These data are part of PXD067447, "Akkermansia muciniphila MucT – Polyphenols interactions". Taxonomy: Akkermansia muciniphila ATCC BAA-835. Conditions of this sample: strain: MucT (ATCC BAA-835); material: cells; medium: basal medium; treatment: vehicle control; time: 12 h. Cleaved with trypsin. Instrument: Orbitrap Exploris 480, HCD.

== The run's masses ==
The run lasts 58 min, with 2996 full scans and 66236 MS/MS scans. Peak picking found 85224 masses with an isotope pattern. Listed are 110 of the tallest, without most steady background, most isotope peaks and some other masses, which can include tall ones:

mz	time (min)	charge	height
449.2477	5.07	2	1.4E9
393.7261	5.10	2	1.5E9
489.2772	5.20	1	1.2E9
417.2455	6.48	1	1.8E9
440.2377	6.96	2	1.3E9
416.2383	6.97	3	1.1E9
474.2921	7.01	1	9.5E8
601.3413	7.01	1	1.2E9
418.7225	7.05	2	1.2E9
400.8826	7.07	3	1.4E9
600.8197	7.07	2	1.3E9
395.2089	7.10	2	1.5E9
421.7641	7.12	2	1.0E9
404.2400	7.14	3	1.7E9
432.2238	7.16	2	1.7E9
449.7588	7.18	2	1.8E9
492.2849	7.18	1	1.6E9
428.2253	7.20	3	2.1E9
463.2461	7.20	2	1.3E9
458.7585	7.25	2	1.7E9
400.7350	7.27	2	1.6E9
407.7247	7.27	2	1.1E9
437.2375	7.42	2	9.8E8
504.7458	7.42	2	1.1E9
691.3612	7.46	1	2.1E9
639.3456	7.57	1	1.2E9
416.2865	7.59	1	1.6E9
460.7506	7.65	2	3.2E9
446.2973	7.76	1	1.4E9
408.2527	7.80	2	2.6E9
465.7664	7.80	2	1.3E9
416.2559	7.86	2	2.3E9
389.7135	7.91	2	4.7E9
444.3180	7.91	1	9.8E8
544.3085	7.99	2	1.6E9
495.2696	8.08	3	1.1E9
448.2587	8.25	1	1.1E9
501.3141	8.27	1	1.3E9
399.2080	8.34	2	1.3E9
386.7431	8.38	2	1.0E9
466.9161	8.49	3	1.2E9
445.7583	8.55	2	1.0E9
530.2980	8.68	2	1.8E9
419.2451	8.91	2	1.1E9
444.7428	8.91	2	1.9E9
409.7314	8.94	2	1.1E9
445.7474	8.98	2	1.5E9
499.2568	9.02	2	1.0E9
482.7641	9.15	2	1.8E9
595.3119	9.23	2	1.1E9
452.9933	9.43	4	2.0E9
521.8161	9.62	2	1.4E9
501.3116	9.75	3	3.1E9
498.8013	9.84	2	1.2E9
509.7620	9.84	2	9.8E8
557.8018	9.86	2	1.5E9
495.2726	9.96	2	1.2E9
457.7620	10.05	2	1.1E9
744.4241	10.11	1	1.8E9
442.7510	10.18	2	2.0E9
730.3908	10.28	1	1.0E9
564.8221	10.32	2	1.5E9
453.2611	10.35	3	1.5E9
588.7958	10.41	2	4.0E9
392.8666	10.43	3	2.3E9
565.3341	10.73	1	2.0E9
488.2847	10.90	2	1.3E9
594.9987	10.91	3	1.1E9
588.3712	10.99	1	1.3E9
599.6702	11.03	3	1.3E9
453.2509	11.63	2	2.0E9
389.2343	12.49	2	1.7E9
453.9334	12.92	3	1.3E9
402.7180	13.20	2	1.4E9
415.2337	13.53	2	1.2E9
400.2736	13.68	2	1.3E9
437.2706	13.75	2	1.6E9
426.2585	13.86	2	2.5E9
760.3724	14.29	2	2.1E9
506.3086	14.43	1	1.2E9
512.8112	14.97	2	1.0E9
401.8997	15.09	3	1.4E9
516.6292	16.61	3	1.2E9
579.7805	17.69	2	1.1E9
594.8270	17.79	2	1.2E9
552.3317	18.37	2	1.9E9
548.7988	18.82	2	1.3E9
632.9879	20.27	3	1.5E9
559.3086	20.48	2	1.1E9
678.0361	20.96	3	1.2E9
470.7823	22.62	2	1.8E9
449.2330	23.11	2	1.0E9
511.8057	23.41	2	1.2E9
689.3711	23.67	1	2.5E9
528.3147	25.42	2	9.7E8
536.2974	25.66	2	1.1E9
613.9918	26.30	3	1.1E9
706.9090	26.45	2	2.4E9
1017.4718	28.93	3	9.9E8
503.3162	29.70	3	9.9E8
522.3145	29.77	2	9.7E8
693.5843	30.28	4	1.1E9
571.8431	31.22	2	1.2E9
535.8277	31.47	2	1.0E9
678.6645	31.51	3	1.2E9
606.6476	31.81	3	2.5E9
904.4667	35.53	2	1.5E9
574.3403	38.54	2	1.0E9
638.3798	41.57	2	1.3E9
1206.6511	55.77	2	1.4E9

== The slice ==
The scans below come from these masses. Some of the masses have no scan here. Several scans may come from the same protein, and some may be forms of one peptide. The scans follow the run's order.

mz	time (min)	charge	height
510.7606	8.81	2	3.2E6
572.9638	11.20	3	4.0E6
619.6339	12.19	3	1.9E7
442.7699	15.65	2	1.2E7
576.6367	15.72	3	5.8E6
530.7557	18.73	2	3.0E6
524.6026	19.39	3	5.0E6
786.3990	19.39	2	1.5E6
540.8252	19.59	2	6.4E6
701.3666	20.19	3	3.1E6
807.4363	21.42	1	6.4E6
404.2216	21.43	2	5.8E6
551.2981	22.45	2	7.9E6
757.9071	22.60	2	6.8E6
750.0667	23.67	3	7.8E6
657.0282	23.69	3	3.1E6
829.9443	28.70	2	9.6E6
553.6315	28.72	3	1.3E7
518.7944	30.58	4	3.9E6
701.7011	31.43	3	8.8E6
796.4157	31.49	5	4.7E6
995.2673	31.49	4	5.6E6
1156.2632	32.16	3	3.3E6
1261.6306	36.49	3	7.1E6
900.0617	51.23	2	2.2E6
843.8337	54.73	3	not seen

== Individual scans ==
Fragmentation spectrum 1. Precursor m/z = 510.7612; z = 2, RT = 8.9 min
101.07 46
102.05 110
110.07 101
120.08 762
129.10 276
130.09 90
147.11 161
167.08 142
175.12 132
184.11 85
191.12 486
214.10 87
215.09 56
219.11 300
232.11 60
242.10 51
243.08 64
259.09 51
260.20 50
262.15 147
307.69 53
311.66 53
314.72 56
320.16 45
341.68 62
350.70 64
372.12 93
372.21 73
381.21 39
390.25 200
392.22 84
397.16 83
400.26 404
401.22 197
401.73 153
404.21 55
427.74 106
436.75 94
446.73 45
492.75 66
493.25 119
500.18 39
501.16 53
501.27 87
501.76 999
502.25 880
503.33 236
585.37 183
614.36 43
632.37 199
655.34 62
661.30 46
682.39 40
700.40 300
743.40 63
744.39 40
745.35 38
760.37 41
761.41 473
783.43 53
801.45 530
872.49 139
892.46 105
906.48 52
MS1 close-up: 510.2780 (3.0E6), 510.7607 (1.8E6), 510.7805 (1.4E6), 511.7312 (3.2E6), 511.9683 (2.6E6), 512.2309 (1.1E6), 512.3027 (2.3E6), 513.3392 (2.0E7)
Peptide call: QMEELKSR
Probability: 99%
Labelled peaks: {"175.12": "y1", "262.15": "y2", "390.25": "y3", "503.33": "y4", "632.37": "y5", "761.41": "y6", "381.21": "y6++", "892.46": "y7", "446.73": "y7++", "614.36": "y5-H2O", "307.69": "y5-H2O++", "743.40": "y6-H2O", "744.39": "y6-NH3", "372.21": "y6-H2O++", "242.10": "b2-H2O", "243.08": "b2-NH3", "372.12": "b3-NH3", "500.18": "b4-H2O", "501.16": "b4-NH3", "101.07": "a1", "232.11": "a2", "501.76": "prec-H2O++", "502.25": "prec-NH3++", "259.09": "internal EE", "102.05": "imm E"}

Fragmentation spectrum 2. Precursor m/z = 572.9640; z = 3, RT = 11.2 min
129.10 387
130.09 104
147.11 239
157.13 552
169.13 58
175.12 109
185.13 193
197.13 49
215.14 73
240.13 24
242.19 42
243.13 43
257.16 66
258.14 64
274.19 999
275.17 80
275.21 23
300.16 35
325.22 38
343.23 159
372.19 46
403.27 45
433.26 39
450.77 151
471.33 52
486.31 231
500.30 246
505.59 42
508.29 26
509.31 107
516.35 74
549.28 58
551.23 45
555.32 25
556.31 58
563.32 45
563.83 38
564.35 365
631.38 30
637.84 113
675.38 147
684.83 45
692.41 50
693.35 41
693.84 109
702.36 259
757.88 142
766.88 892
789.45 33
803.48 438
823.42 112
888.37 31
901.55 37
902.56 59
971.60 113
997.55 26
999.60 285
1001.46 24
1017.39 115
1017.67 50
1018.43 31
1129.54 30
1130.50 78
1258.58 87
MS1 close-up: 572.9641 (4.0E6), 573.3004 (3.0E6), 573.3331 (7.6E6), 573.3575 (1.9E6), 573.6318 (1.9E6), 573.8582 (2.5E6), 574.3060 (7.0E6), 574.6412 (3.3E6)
Peptide call: ALEEAREESADLKQK
Probability: 99%
Labelled peaks: {"147.11": "y1", "275.17": "y2", "403.27": "y3", "516.35": "y4", "631.38": "y5", "789.45": "y7", "637.84": "y11++", "702.36": "y12++", "766.88": "y13++", "823.42": "y14++", "549.28": "y14+++", "185.13": "b2", "129.10": "y1-H2O", "130.09": "y1-NH3", "257.16": "y2-H2O", "258.14": "y2-NH3", "693.35": "y12-H2O++", "757.88": "y13-H2O++", "157.13": "a2", "300.16": "internal ADL"}
Probable co-eluting peptide: IYRLEKPVK (2+, m/z 573.36): y3 343.23, y4 471.33, b5 675.38, b6 803.48, b8 999.60

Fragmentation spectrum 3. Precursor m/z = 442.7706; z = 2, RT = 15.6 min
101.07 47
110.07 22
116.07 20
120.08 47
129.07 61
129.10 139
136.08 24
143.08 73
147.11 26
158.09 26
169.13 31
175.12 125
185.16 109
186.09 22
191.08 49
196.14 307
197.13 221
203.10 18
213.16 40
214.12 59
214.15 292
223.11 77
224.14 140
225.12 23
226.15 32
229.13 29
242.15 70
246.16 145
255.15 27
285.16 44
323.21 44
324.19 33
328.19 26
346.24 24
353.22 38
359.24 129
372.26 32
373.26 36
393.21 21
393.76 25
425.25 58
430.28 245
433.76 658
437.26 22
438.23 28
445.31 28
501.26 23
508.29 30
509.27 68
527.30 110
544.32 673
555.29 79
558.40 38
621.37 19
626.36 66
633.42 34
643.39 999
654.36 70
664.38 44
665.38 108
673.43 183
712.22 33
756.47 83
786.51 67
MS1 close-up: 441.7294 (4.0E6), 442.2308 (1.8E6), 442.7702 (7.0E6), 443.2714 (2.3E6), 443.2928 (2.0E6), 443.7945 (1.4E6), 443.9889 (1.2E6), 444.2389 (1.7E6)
Peptide call: QIVNAIAR
Probability: 99%
Labelled peaks: {"175.12": "y1", "246.16": "y2", "359.24": "y3", "430.28": "y4", "544.32": "y5", "643.39": "y6", "756.47": "y7", "242.15": "b2", "158.09": "y1-NH3", "229.13": "y2-NH3", "527.30": "y5-NH3", "626.36": "y6-NH3", "224.14": "b2-H2O", "225.12": "b2-NH3", "323.21": "b3-H2O", "324.19": "b3-NH3", "438.23": "b4-NH3", "508.29": "b5-H2O", "509.27": "b5-NH3", "621.37": "b6-H2O", "101.07": "a1", "214.15": "a2", "433.76": "prec-H2O++", "186.09": "internal NA", "214.12": "internal VN", "285.16": "internal VNA"}
Probable co-eluting peptide: VLDLVKAK (2+, m/z 443.29): y1 147.11, b2 213.16, b3 328.19, y3 346.24, y4 445.31, y5 558.40, y6 673.43, y7 786.51

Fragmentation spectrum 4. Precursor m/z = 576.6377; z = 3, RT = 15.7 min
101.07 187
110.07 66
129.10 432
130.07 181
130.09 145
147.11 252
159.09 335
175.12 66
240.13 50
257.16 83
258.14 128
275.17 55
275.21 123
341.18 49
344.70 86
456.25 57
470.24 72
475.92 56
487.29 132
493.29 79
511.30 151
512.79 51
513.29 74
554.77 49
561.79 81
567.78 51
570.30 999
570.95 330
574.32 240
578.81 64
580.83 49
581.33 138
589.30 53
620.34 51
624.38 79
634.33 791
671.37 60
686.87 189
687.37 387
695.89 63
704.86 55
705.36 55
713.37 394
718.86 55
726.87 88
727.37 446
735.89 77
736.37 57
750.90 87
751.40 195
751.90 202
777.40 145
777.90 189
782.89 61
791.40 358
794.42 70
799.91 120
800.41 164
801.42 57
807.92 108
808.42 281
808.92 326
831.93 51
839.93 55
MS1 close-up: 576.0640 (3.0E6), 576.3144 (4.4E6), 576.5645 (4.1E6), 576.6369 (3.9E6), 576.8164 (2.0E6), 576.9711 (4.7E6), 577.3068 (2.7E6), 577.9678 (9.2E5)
Peptide call: RQLNRENLDQWQK
Probability: 99%
Labelled peaks: {"147.11": "y1", "275.17": "y2", "589.30": "y4", "456.25": "b7++", "512.79": "b8++", "570.30": "b9++", "634.33": "b10++", "727.37": "b11++", "791.40": "b12++", "129.10": "y1-H2O", "130.09": "y1-NH3", "257.16": "y2-H2O", "258.14": "y2-NH3", "713.37": "y11-H2O++", "777.40": "y12-H2O++", "561.79": "b9-NH3++", "718.86": "b11-NH3++", "782.89": "b12-NH3++", "570.95": "prec-NH3+++", "101.07": "imm Q", "159.09": "imm W", "777.90": "y12-H2O++ 13C"}
Probable co-eluting peptide: RPAVSLPGRPEPDQNISPDKK (4+, m/z 576.06): y2 275.21, y4 487.29, b5 511.30, y5 574.32, b6 624.38

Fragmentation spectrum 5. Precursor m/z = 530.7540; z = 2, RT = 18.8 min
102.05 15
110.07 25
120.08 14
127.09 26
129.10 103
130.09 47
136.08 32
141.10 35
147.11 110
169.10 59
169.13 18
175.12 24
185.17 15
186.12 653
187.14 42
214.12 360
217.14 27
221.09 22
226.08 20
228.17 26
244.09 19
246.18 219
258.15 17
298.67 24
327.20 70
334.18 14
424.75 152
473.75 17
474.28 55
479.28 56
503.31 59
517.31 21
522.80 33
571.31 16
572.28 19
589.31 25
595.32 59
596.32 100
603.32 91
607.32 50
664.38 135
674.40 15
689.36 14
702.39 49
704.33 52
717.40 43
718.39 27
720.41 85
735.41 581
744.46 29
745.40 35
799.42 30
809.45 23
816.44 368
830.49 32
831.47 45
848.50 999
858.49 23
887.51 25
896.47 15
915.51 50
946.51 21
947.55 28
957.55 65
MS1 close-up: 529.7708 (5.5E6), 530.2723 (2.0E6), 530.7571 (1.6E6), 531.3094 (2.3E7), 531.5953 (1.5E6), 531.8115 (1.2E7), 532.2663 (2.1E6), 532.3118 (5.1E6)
Peptide call: ENLDQWQK
Probability: 70%
Also possible: something else (prob. 30%)
Labelled peaks: {"147.11": "y1", "589.31": "y4", "704.33": "y5", "244.09": "b2", "129.10": "y1-H2O", "130.09": "y1-NH3", "258.15": "y2-NH3", "572.28": "y4-NH3", "799.42": "y6-H2O", "226.08": "b2-H2O", "102.05": "a1"}
Probable co-eluting peptide: NVIAFRDVK (2+, m/z 531.31): b2 214.12, y2 246.18, b3 327.20, y4 517.31, y5 664.38, y6 735.41, b7 816.44, y7 848.50, b8 915.51

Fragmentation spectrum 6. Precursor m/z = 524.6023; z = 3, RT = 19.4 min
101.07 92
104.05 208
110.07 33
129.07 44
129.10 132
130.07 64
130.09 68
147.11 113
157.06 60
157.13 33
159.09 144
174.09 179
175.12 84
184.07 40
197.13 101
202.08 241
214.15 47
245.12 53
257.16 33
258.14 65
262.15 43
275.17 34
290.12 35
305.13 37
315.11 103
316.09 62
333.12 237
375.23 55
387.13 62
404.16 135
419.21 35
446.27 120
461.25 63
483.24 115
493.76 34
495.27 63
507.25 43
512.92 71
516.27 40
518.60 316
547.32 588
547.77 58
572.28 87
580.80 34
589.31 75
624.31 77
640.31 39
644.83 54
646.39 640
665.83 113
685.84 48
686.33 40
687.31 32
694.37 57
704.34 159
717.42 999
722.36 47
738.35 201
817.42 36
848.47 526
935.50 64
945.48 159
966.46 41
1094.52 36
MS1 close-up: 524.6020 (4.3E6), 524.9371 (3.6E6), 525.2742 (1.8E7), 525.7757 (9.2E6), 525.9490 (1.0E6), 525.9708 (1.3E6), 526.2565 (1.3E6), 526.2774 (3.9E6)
Compared with scan 4, this peptide measures about 156.11 Da lighter. Shared peaks include that scan's y1, y2 and y4.
Peptide call: QLNRENLDQWQK
Probability: 99%
Labelled peaks: {"147.11": "y1", "275.17": "y2", "461.25": "y3", "589.31": "y4", "704.34": "y5", "817.42": "y6", "665.83": "y10++", "722.36": "y11++", "129.10": "y1-H2O", "130.09": "y1-NH3", "257.16": "y2-H2O", "258.14": "y2-NH3", "572.28": "y4-NH3", "686.33": "y5-H2O", "687.31": "y5-NH3", "495.27": "b4-NH3", "624.31": "b5-NH3", "738.35": "b6-NH3", "966.46": "b8-NH3", "483.24": "b8-H2O++", "1094.52": "b9-NH3", "640.31": "b10-H2O++", "101.07": "a1", "214.15": "a2", "518.60": "prec-H2O+++", "159.09": "imm W"}
Probable co-eluting peptide: NSMAVTALSR (2+, m/z 525.27): y1 175.12, b2 202.08, y2 262.15, b3 333.12, y3 375.23, b4 404.16, y4 446.27, y6 646.39, y7 717.42, y8 848.47, y9 935.50

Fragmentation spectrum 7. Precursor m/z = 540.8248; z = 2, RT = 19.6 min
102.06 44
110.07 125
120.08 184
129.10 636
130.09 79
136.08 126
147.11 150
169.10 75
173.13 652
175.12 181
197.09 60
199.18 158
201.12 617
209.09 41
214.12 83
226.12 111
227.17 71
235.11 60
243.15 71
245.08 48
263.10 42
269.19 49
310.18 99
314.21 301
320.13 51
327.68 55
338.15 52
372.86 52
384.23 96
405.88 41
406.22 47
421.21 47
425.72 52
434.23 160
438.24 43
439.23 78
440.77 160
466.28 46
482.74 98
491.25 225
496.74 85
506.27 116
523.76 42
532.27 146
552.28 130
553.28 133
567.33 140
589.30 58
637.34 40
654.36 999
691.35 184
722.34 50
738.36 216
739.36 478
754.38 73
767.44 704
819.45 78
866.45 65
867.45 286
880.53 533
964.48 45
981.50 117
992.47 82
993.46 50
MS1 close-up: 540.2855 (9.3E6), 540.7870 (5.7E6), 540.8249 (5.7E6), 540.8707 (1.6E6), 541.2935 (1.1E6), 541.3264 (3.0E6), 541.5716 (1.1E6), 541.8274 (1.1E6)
Peptide call: SLLISTYKR
Probability: 99%
Labelled peaks: {"175.12": "y1", "466.28": "y3", "567.33": "y4", "654.36": "y5", "327.68": "y5++", "767.44": "y6", "384.23": "y6++", "880.53": "y7", "440.77": "y7++", "201.12": "b2", "314.21": "b3", "173.13": "a2", "199.18": "internal LL-CO", "227.17": "internal LL", "136.08": "imm Y"}
Probable co-eluting peptide: EAHAPRDKDAAVDFDEIKGQPYAR (5+, m/z 540.67): b3 338.15, y4 506.27, y6 691.35, y7 819.45

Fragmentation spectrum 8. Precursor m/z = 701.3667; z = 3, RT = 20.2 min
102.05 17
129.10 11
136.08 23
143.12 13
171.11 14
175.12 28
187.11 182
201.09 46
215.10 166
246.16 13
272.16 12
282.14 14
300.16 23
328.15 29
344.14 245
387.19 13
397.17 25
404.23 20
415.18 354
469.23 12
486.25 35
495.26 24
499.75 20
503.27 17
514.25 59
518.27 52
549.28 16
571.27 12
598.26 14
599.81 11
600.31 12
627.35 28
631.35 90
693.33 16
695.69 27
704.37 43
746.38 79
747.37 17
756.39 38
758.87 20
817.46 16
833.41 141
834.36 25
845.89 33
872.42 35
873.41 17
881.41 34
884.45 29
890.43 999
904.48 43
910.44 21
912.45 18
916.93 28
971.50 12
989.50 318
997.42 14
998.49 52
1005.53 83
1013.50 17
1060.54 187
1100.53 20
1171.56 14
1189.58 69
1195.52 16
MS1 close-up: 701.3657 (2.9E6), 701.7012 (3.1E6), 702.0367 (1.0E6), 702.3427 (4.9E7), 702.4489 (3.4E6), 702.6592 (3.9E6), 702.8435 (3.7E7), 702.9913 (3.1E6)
Peptide call: RVEELEQNVTSLSQDKAR
Probability: 90%
Labelled peaks: {"175.12": "y1", "246.16": "y2", "704.37": "y6", "817.46": "y7", "904.48": "y8", "1005.53": "y9", "503.27": "y9++", "627.35": "b5", "756.39": "b6", "884.45": "b7", "998.49": "b8", "499.75": "b8++", "549.28": "b9++", "599.81": "b10++", "600.31": "y5-NH3", "695.69": "prec-NH3+++", "102.05": "imm E"}
Probable co-eluting peptide: DVEAVGSDINSAAR (2+, m/z 702.34): b2 215.10, b3 344.14, y4 404.23, b4 415.18, b5 514.25, y5 518.27, b6 571.27, y6 631.35, y7 746.38, y8 833.41, y9 890.43, y10 989.50, y11 1060.54, y12 1189.58

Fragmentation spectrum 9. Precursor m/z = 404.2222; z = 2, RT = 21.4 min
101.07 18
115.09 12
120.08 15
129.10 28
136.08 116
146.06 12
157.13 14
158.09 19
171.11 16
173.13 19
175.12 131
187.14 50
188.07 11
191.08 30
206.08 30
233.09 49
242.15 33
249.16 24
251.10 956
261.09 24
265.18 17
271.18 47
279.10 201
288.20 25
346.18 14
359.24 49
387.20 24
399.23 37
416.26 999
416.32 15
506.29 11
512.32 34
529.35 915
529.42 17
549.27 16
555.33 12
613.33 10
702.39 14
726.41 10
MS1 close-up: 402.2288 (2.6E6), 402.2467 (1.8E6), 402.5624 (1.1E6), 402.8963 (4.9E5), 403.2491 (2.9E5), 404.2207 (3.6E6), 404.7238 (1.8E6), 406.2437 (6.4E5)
Peptide call: DYIGAIR
Probability: 99%
Labelled peaks: {"175.12": "y1", "288.20": "y2", "359.24": "y3", "416.26": "y4", "529.35": "y5", "265.18": "y5++", "279.10": "b2", "158.09": "y1-NH3", "271.18": "y2-NH3", "399.23": "y4-NH3", "512.32": "y5-NH3", "261.09": "b2-H2O", "251.10": "a2", "171.11": "internal IG", "242.15": "internal IGA", "136.08": "imm Y"}

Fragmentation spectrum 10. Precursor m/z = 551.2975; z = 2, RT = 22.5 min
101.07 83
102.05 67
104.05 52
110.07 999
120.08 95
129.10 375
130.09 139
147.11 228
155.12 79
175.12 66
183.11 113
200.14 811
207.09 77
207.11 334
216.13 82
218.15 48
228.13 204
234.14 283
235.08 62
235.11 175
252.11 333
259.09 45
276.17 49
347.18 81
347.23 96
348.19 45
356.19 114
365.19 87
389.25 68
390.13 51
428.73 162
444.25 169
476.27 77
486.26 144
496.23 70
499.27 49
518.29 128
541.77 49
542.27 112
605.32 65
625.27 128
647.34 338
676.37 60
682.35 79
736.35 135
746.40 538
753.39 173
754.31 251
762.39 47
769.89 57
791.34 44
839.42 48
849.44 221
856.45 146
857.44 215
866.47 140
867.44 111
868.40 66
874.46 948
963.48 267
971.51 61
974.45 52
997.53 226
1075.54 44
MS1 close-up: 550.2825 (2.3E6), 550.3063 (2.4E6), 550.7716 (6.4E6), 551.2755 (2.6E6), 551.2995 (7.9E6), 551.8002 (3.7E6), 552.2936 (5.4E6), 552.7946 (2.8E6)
Peptide call: NIQVEELTR
Probability: 85%
Also possible: NLQVEELTR (prob. 10%)
These differ only by I and L, which have the same mass.
Labelled peaks (best match): {"175.12": "y1", "276.17": "y2", "389.25": "y3", "518.29": "y4", "647.34": "y5", "746.40": "y6", "874.46": "y7", "228.13": "b2", "356.19": "b3", "365.19": "y6-NH3++", "856.45": "y7-H2O", "857.44": "y7-NH3", "428.73": "y7-H2O++", "200.14": "a2", "101.07": "imm Q", "102.05": "imm E"}
Probable co-eluting peptide: HNLMEELSK (2+, m/z 550.77): y1 147.11, y2 234.14, b2 252.11, y3 347.23, y4 476.27, b4 496.23, y5 605.32, b5 625.27, y6 736.35, y7 849.44, y8 963.48

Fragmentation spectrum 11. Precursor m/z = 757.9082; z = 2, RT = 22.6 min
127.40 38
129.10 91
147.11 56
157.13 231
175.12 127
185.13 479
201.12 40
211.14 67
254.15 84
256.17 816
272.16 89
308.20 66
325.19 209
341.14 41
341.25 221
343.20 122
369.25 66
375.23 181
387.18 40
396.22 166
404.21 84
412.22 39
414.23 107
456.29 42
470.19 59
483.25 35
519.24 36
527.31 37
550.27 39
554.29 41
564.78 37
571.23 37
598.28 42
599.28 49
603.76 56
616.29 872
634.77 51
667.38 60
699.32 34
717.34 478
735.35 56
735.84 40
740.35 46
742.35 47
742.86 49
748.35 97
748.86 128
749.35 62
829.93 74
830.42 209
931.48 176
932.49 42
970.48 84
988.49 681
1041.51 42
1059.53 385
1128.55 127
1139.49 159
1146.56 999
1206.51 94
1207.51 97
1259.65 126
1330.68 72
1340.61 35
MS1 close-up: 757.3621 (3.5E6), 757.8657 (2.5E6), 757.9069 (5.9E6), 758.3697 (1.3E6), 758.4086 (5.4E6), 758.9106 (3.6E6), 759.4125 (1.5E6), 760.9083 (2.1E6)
Peptide call: LAAISAGTITPDQEK
Probability: 99%
Labelled peaks: {"147.11": "y1", "404.21": "y3", "519.24": "y4", "616.29": "y5", "717.34": "y6", "830.42": "y7", "931.48": "y8", "988.49": "y9", "1059.53": "y10", "1146.56": "y11", "1259.65": "y12", "1330.68": "y13", "185.13": "b2", "256.17": "b3", "369.25": "b4", "129.10": "y1-H2O", "387.18": "y3-NH3", "598.28": "y5-H2O", "970.48": "y9-H2O", "1041.51": "y10-H2O", "1128.55": "y11-H2O", "564.78": "y11-H2O++", "667.38": "b8-H2O", "157.13": "a2", "341.25": "a4", "201.12": "internal IS", "254.15": "internal AIS-H2O", "272.16": "internal AIS", "341.14": "internal PDQ", "343.20": "internal AAIS", "470.19": "internal PDQE"}

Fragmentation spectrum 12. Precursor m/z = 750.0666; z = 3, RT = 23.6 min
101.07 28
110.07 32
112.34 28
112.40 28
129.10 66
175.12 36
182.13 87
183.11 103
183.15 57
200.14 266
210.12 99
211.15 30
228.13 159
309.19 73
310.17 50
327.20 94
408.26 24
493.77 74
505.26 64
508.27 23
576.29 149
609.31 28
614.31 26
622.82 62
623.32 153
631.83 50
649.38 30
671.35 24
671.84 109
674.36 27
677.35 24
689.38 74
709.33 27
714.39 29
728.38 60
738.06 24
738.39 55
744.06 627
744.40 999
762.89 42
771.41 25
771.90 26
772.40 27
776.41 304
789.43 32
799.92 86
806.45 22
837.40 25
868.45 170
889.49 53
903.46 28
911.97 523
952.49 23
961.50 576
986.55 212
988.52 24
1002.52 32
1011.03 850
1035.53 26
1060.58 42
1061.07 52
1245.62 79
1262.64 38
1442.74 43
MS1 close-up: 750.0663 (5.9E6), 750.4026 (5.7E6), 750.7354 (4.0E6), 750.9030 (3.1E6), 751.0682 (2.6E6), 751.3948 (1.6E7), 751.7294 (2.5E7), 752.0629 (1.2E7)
Peptide call: QVVVSHRPETEPISLAAQMR
Probability: 99%
Labelled peaks: {"175.12": "y1", "505.26": "y4", "576.29": "y5", "689.38": "y6", "776.41": "y7", "889.49": "y8", "986.55": "y9", "493.77": "y9++", "1442.74": "y13", "799.92": "y14++", "868.45": "y15++", "911.97": "y16++", "961.50": "y17++", "1011.03": "y18++", "674.36": "y18+++", "228.13": "b2", "327.20": "b3", "806.45": "b7", "1262.64": "b11", "631.83": "b11++", "903.46": "y16-NH3++", "952.49": "y17-H2O++", "1002.52": "y18-NH3++", "210.12": "b2-H2O", "309.19": "b3-H2O", "310.17": "b3-NH3", "408.26": "b4-H2O", "789.43": "b7-NH3", "508.27": "b9-NH3++", "1245.62": "b11-NH3", "622.82": "b11-H2O++", "623.32": "b11-NH3++", "671.35": "b12-H2O++", "671.84": "b12-NH3++", "728.38": "b13-NH3++", "771.41": "b14-H2O++", "771.90": "b14-NH3++", "101.07": "a1", "200.14": "a2", "744.06": "prec-H2O+++", "744.40": "prec-NH3+++", "183.15": "internal PI-CO", "211.15": "internal PI", "110.07": "imm H", "772.40": "b14-NH3++ 13C"}

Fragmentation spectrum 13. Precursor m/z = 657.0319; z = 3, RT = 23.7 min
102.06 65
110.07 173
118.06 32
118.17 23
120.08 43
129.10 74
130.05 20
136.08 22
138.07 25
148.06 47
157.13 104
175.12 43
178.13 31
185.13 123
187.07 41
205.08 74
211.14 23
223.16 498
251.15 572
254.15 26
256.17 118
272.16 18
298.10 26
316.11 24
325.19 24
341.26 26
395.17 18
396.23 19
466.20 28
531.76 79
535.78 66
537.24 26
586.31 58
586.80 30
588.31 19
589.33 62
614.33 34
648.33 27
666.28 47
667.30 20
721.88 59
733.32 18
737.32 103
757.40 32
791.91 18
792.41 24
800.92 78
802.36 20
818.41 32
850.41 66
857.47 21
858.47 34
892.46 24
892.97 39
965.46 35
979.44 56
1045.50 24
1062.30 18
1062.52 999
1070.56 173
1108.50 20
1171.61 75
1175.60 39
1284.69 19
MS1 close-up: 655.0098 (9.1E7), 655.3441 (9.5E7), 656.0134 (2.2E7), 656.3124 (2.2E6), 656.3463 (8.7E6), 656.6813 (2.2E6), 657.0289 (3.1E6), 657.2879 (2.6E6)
Against scan 11, the neutral mass is about 454.27 Da heavier. Recurring here: that scan's b2 and b3. Shifted by that mass: that scan's y3 to 858.47 (y7 here), y5 to 1070.56 (y9 here), y6 to 1171.61 (y10 here), y7 to 1284.69 (y11 here).
Peptide call: LAAISAGTITPDQEKALNR
Probability: 99%
Labelled peaks: {"175.12": "y1", "858.47": "y7", "1070.56": "y9", "535.78": "y9++", "1171.61": "y10", "586.31": "y10++", "1284.69": "y11", "721.88": "y13++", "757.40": "y14++", "800.92": "y15++", "857.47": "y16++", "185.13": "b2", "256.17": "b3", "791.91": "y15-H2O++", "792.41": "y15-NH3++", "157.13": "a2", "254.15": "internal AIS-H2O", "272.16": "internal AIS", "102.06": "imm E"}
Probable co-eluting peptide: DAAHAAEALEEGE (2+, m/z 656.79): y1 148.06, b2 187.07, y2 205.08, b4 395.17, b6 537.24, b7 666.28, b8 737.32, b9 850.41, b10 979.44, b11 1108.50

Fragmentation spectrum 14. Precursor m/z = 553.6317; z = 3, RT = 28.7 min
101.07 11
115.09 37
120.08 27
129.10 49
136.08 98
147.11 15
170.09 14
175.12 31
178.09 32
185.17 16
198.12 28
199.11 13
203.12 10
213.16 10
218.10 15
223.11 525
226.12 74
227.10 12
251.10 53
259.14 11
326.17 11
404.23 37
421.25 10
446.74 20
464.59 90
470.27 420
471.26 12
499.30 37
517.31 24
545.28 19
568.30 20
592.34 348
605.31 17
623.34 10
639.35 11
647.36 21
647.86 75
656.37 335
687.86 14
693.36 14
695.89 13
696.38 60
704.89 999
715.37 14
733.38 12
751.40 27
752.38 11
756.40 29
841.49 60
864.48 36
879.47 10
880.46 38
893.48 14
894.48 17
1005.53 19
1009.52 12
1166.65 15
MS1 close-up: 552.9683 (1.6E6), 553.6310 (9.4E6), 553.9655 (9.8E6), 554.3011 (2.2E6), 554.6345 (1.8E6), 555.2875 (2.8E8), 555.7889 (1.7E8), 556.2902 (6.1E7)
Peptide call: SYPQWRPNLLQTR
Probability: 99%
Labelled peaks: {"175.12": "y1", "404.23": "y3", "517.31": "y4", "841.49": "y7", "421.25": "y7++", "499.30": "y8++", "592.34": "y9++", "656.37": "y10++", "704.89": "y11++", "470.27": "y11+++", "251.10": "b2", "259.14": "y2-NH3", "1166.65": "y9-NH3", "647.36": "y10-H2O++", "647.86": "y10-NH3++", "695.89": "y11-H2O++", "696.38": "y11-NH3++", "223.11": "a2", "198.12": "internal PQ-CO", "226.12": "internal PQ", "568.30": "internal PQWR", "101.07": "imm Q", "136.08": "imm Y"}

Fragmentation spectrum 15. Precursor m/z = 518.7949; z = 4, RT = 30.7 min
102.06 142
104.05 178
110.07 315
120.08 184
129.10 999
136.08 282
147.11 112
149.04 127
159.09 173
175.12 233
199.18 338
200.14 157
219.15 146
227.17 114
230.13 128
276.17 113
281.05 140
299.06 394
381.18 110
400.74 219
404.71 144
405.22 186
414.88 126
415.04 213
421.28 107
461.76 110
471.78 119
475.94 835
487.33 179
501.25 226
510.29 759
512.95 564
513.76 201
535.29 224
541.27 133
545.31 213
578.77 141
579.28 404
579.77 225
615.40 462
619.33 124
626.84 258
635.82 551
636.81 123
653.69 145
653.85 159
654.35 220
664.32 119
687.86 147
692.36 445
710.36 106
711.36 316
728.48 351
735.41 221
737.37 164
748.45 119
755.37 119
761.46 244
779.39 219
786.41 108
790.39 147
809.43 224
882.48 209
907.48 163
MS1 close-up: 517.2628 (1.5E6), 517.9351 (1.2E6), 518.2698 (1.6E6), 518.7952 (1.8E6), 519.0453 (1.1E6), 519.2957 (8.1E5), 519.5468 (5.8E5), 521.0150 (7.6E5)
Peptide call: LLDKTTMENNALIQALKR
Probability: 90%
Labelled peaks: {"175.12": "y1", "487.33": "y4", "615.40": "y5", "728.48": "y6", "421.28": "y7++", "653.69": "y17+++", "227.17": "b2", "200.14": "y3-NH3++", "786.41": "b7-NH3", "199.18": "a2", "102.06": "imm E", "104.05": "imm M"}

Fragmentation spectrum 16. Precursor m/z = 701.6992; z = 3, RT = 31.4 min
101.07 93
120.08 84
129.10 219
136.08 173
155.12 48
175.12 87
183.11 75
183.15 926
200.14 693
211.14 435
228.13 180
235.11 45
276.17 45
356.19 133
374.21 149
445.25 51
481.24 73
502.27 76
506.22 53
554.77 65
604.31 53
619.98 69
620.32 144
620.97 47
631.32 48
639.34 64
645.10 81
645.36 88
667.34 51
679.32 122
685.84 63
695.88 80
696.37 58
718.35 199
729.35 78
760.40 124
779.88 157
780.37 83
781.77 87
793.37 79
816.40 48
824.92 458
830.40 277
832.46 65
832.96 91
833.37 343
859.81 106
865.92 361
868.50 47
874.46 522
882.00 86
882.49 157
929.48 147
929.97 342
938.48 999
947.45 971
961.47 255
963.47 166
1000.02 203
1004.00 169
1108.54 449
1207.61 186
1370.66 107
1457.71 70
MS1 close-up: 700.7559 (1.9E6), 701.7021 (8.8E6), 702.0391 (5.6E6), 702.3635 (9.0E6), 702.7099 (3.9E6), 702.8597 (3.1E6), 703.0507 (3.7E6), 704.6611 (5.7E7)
Peptide call: NLQVEELTRQMDELKTR
Probability: 70%
Also possible: NIQVEELTRQMEELKSR (prob. 20%)
The fragments do not clearly separate these candidates.
Labelled peaks (best match): {"175.12": "y1", "276.17": "y2", "639.34": "y10++", "695.88": "y11++", "760.40": "y12++", "824.92": "y13++", "874.46": "y14++", "938.48": "y15++", "228.13": "b2", "356.19": "b3", "1457.71": "b12", "729.35": "b12++", "816.40": "y13-NH3++", "929.48": "y15-H2O++", "929.97": "y15-NH3++", "200.14": "a2", "101.07": "imm Q"}

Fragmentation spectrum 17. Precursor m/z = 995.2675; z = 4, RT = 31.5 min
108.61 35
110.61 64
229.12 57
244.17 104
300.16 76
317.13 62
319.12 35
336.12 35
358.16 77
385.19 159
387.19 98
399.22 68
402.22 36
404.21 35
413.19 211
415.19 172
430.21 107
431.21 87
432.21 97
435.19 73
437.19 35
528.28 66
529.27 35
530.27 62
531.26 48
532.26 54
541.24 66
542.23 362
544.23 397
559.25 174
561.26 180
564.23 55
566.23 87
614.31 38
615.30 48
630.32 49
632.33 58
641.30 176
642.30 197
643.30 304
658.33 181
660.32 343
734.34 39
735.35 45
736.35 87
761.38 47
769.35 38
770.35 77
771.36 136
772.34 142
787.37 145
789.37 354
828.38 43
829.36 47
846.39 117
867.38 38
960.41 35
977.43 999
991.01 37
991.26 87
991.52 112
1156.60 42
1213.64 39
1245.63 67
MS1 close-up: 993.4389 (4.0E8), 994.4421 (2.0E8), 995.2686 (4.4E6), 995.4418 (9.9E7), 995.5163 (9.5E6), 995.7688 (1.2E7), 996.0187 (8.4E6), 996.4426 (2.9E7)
Peptide call: QLNRENLDQWQKLAQQQAAASSSSGLELERPASVPK
Probability: 60%
Also possible: something else (prob. 40%)
Labelled peaks: {"244.17": "y2", "1156.60": "y23++", "1245.63": "b34+++", "991.01": "prec-NH3++++", "991.26": "prec-NH3++++ 13C", "991.52": "prec-NH3++++ 13C2"}

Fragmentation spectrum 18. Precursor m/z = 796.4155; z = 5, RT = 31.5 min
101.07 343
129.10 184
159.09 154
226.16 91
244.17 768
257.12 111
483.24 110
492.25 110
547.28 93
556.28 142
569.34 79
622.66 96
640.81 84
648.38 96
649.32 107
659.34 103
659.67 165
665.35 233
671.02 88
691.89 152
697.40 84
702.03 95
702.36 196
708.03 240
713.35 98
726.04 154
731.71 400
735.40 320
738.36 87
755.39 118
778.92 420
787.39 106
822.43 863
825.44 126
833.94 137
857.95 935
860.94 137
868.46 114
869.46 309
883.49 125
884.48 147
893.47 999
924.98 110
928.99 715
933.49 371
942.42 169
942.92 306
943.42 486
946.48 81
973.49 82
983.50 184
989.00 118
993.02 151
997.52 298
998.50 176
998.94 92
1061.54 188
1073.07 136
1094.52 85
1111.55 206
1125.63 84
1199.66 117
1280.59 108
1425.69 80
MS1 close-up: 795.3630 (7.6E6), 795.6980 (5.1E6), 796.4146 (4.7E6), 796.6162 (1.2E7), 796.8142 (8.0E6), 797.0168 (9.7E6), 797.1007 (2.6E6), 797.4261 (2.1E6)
Peptide call: QLNRENLDQWQKLAQQQAAASSSSGLELERPASVPK
Probability: 99%
Labelled peaks: {"244.17": "y2", "1125.63": "y10", "648.38": "y12++", "691.89": "y13++", "735.40": "y14++", "778.92": "y15++", "822.43": "y16++", "857.95": "y17++", "893.47": "y18++", "928.99": "y19++", "993.02": "y20++", "755.39": "b6", "868.46": "b7", "983.50": "b8", "492.25": "b8++", "1111.55": "b9", "556.28": "b9++", "649.32": "b10++", "1425.69": "b11", "713.35": "b11++", "833.94": "b13++", "869.46": "b14++", "933.49": "b15++", "622.66": "b15+++", "997.52": "b16++", "665.35": "b16+++", "1061.54": "b17++", "708.03": "b17+++", "731.71": "b18+++", "129.10": "y1-H2O", "226.16": "y2-H2O", "884.48": "y18-H2O++", "738.36": "b6-NH3", "483.24": "b8-H2O++", "1094.52": "b9-NH3", "547.28": "b9-H2O++", "1280.59": "b10-NH3", "640.81": "b10-NH3++", "860.94": "b14-NH3++", "924.98": "b15-NH3++", "989.00": "b16-NH3++", "101.07": "a1", "257.12": "internal QQ", "159.09": "imm W"}

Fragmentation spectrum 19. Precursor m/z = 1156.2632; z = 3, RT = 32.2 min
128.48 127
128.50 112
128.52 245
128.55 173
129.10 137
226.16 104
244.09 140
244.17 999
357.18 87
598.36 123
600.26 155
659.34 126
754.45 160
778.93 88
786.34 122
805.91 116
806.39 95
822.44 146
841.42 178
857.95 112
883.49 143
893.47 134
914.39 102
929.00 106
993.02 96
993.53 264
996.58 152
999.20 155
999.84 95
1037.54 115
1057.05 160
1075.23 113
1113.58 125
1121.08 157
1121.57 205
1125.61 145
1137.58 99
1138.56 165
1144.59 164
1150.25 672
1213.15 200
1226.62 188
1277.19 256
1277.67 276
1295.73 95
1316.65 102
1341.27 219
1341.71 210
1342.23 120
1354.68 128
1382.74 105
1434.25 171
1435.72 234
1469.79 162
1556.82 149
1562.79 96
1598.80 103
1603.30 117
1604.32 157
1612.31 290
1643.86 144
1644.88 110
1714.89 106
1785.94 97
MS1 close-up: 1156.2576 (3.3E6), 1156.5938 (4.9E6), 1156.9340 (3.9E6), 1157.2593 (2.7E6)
Against scan 18, this peptide measures about 511.27 Da lighter. Shared peaks include scan 18's y2, y10, y15++, y16++, y17++, y18++, y19++ and y20++. Shifted by that mass, divided by the ion's charge: scan 18's b7 to 357.18 (b3 here), b17++ to 805.91 (b13++ here).
Peptide call: ENLDQWQKLAQQQAAASSSSGLELERPASVPK
Probability: 99%
Labelled peaks: {"244.17": "y2", "598.36": "y6", "754.45": "y7", "883.49": "y8", "996.58": "y9", "1125.61": "y10", "1295.73": "y12", "1382.74": "y13", "1469.79": "y14", "1556.82": "y15", "778.93": "y15++", "1643.86": "y16", "822.44": "y16++", "1714.89": "y17", "857.95": "y17++", "1785.94": "y18", "893.47": "y18++", "929.00": "y19++", "993.02": "y20++", "1057.05": "y21++", "1121.08": "y22++", "1213.15": "y24++", "1277.19": "y25++", "1434.25": "y27++", "1075.23": "y30+++", "244.09": "b2", "357.18": "b3", "600.26": "b5", "786.34": "b6", "914.39": "b7", "1226.62": "b10", "1354.68": "b11", "805.91": "b13++", "841.42": "b14++", "1562.79": "b29++", "1612.31": "b30++", "129.10": "y1-H2O", "226.16": "y2-H2O", "1137.58": "b9-H2O", "1138.56": "b9-NH3", "1603.30": "b30-H2O++", "1150.25": "prec-H2O+++"}

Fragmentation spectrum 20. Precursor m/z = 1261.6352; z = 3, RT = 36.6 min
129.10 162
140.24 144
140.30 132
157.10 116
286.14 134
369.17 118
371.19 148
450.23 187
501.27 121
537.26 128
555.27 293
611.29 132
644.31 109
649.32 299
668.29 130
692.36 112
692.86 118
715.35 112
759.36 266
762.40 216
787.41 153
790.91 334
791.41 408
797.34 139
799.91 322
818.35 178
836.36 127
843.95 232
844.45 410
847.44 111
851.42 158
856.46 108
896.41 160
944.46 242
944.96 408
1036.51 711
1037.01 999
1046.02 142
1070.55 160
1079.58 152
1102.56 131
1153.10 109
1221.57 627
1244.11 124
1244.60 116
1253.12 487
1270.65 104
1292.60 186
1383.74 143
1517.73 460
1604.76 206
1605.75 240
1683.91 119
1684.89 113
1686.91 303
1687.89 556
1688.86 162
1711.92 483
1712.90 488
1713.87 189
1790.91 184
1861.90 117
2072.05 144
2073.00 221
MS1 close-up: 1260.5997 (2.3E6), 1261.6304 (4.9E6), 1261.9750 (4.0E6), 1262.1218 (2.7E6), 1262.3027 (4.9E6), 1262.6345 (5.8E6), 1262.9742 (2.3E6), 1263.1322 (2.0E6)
Peptide call: GVEFPTRPGESLINTIPSPSVSPGAAPEVVESNYER
Probability: 90%
Labelled peaks: {"668.29": "y5", "797.34": "y6", "896.41": "y7", "1221.57": "y10", "611.29": "y10++", "1292.60": "y11", "1517.73": "y14", "759.36": "y14++", "1604.76": "y15", "944.46": "y18++", "1036.51": "y20++", "157.10": "b2", "286.14": "b3", "787.41": "b7", "1270.65": "b12", "1383.74": "b13", "692.36": "b13++", "799.91": "b15++", "1711.92": "b16", "856.46": "b16++", "790.91": "b15-H2O++", "791.41": "b15-NH3++", "847.44": "b16-H2O++", "129.10": "a2", "1683.91": "a16", "369.17": "internal PSPS", "371.19": "internal SPSV", "555.27": "internal PSPSVS", "692.86": "b13++ 13C", "944.96": "y18++ 13C", "1037.01": "y20++ 13C", "1605.75": "y15 13C"}
Probable co-eluting peptide: MSTLGTAACPPYHIAFVIGGTSAEK (2+, m/z 1261.63): y7 649.32, y8 762.40, b9 836.36, y11 1079.58

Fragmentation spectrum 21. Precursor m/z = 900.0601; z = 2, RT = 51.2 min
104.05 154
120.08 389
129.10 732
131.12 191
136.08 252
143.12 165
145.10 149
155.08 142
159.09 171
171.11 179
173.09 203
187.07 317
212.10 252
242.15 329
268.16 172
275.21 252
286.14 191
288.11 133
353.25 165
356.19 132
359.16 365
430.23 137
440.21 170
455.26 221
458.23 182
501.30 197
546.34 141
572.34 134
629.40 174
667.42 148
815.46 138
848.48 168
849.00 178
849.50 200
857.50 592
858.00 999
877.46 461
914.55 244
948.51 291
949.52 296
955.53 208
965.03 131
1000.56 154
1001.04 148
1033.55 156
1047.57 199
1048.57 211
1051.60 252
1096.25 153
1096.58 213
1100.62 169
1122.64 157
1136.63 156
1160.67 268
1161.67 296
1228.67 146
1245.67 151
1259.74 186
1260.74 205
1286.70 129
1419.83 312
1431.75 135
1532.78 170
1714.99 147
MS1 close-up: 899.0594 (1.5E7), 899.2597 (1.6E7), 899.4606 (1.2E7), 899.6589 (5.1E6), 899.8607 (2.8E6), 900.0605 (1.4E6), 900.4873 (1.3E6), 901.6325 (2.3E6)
Peptide call: none found

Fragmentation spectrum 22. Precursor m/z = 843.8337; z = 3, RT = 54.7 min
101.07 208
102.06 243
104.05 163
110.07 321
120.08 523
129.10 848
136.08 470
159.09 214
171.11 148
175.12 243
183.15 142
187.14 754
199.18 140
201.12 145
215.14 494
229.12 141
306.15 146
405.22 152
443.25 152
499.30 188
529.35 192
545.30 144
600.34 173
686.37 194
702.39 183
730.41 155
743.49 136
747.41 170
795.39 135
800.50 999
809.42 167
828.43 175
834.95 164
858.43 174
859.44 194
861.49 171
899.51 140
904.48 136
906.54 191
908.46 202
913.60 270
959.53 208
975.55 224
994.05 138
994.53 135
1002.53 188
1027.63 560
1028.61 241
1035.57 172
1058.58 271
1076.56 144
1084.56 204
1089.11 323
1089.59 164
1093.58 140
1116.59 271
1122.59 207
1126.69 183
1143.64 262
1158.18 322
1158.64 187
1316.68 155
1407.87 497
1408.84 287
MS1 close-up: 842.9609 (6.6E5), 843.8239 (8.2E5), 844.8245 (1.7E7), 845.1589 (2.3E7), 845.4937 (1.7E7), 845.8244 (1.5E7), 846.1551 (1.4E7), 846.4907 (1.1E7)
Peptide call: TLLDFQPAHVPALVNLGTILLQR
Probability: 90%
Labelled peaks: {"175.12": "y1", "529.35": "y4", "743.49": "y6", "800.50": "y7", "913.60": "y8", "1027.63": "y9", "1126.69": "y10", "1407.87": "y13", "906.54": "y17++", "1158.18": "y21++", "215.14": "b2", "443.25": "b4", "1122.59": "b10", "702.39": "b13++", "187.14": "a2", "306.15": "internal PAH", "405.22": "internal PAHV", "101.07": "imm Q", "110.07": "imm H", "120.08": "imm F"}

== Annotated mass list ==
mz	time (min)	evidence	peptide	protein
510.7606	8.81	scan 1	QMEELKSR	Tetratricopeptide TPR_2 repeat protein (B2UNP0)
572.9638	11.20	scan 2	ALEEAREESADLKQK	Tetratricopeptide TPR_2 repeat protein (B2UNP0)
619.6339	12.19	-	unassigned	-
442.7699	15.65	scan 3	QIVNAIAR	Tetratricopeptide TPR_2 repeat protein (B2UNP0)
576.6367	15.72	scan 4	RQLNRENLDQWQK	Tetratricopeptide TPR_2 repeat protein (B2UNP0)
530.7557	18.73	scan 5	ENLDQWQK (uncertain)	Tetratricopeptide TPR_2 repeat protein (B2UNP0), if the peptide is right
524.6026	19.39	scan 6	QLNRENLDQWQK	Tetratricopeptide TPR_2 repeat protein (B2UNP0)
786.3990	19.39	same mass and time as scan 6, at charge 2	QLNRENLDQWQK	Tetratricopeptide TPR_2 repeat protein (B2UNP0)
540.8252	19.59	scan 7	SLLISTYKR	Tetratricopeptide TPR_2 repeat protein (B2UNP0)
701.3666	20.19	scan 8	RVEELEQNVTSLSQDKAR	Tetratricopeptide TPR_2 repeat protein (B2UNP0)
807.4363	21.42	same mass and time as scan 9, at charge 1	DYIGAIR	Tetratricopeptide TPR_2 repeat protein (B2UNP0)
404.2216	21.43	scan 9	DYIGAIR	Tetratricopeptide TPR_2 repeat protein (B2UNP0)
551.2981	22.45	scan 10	NIQVEELTR	Tetratricopeptide TPR_2 repeat protein (B2UNP0)
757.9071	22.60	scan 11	LAAISAGTITPDQEK	Tetratricopeptide TPR_2 repeat protein (B2UNP0)
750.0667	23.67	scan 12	QVVVSHRPETEPISLAAQMR	Tetratricopeptide TPR_2 repeat protein (B2UNP0)
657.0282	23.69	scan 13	LAAISAGTITPDQEKALNR	Tetratricopeptide TPR_2 repeat protein (B2UNP0)
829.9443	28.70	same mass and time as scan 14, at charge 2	SYPQWRPNLLQTR	Tetratricopeptide TPR_2 repeat protein (B2UNP0)
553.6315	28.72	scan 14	SYPQWRPNLLQTR	Tetratricopeptide TPR_2 repeat protein (B2UNP0)
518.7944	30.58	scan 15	LLDKTTMENNALIQALKR	Tetratricopeptide TPR_2 repeat protein (B2UNP0)
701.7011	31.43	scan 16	NLQVEELTRQMDELKTR (uncertain)	-
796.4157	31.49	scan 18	QLNRENLDQWQKLAQQQAAASSSSGLELERPASVPK	Tetratricopeptide TPR_2 repeat protein (B2UNP0)
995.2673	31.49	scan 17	QLNRENLDQWQKLAQQQAAASSSSGLELERPASVPK (uncertain)	Tetratricopeptide TPR_2 repeat protein (B2UNP0), if the peptide is right
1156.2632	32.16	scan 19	ENLDQWQKLAQQQAAASSSSGLELERPASVPK	Tetratricopeptide TPR_2 repeat protein (B2UNP0)
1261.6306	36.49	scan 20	GVEFPTRPGESLINTIPSPSVSPGAAPEVVESNYER	Tetratricopeptide TPR_2 repeat protein (B2UNP0)
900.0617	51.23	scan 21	unassigned	-
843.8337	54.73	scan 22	TLLDFQPAHVPALVNLGTILLQR	Tetratricopeptide TPR_2 repeat protein (B2UNP0)

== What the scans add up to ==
- Scans 1, 2, 3, 4, 6, 7, 8, 9, 10, 11, 12, 13, 14, 15, 18, 19, 20 and 22: 18 peptides of Tetratricopeptide TPR_2 repeat protein (Amuc_1943, B2UNP0). These scans cover residues 65-71, 86-135, 151-186, 190-207, 257-274, 363-377, 445-453, 482-489, 562-578, 585-603, 640-662 and 857-876 of its 917 residues. Scans 5 and 17 may belong here too.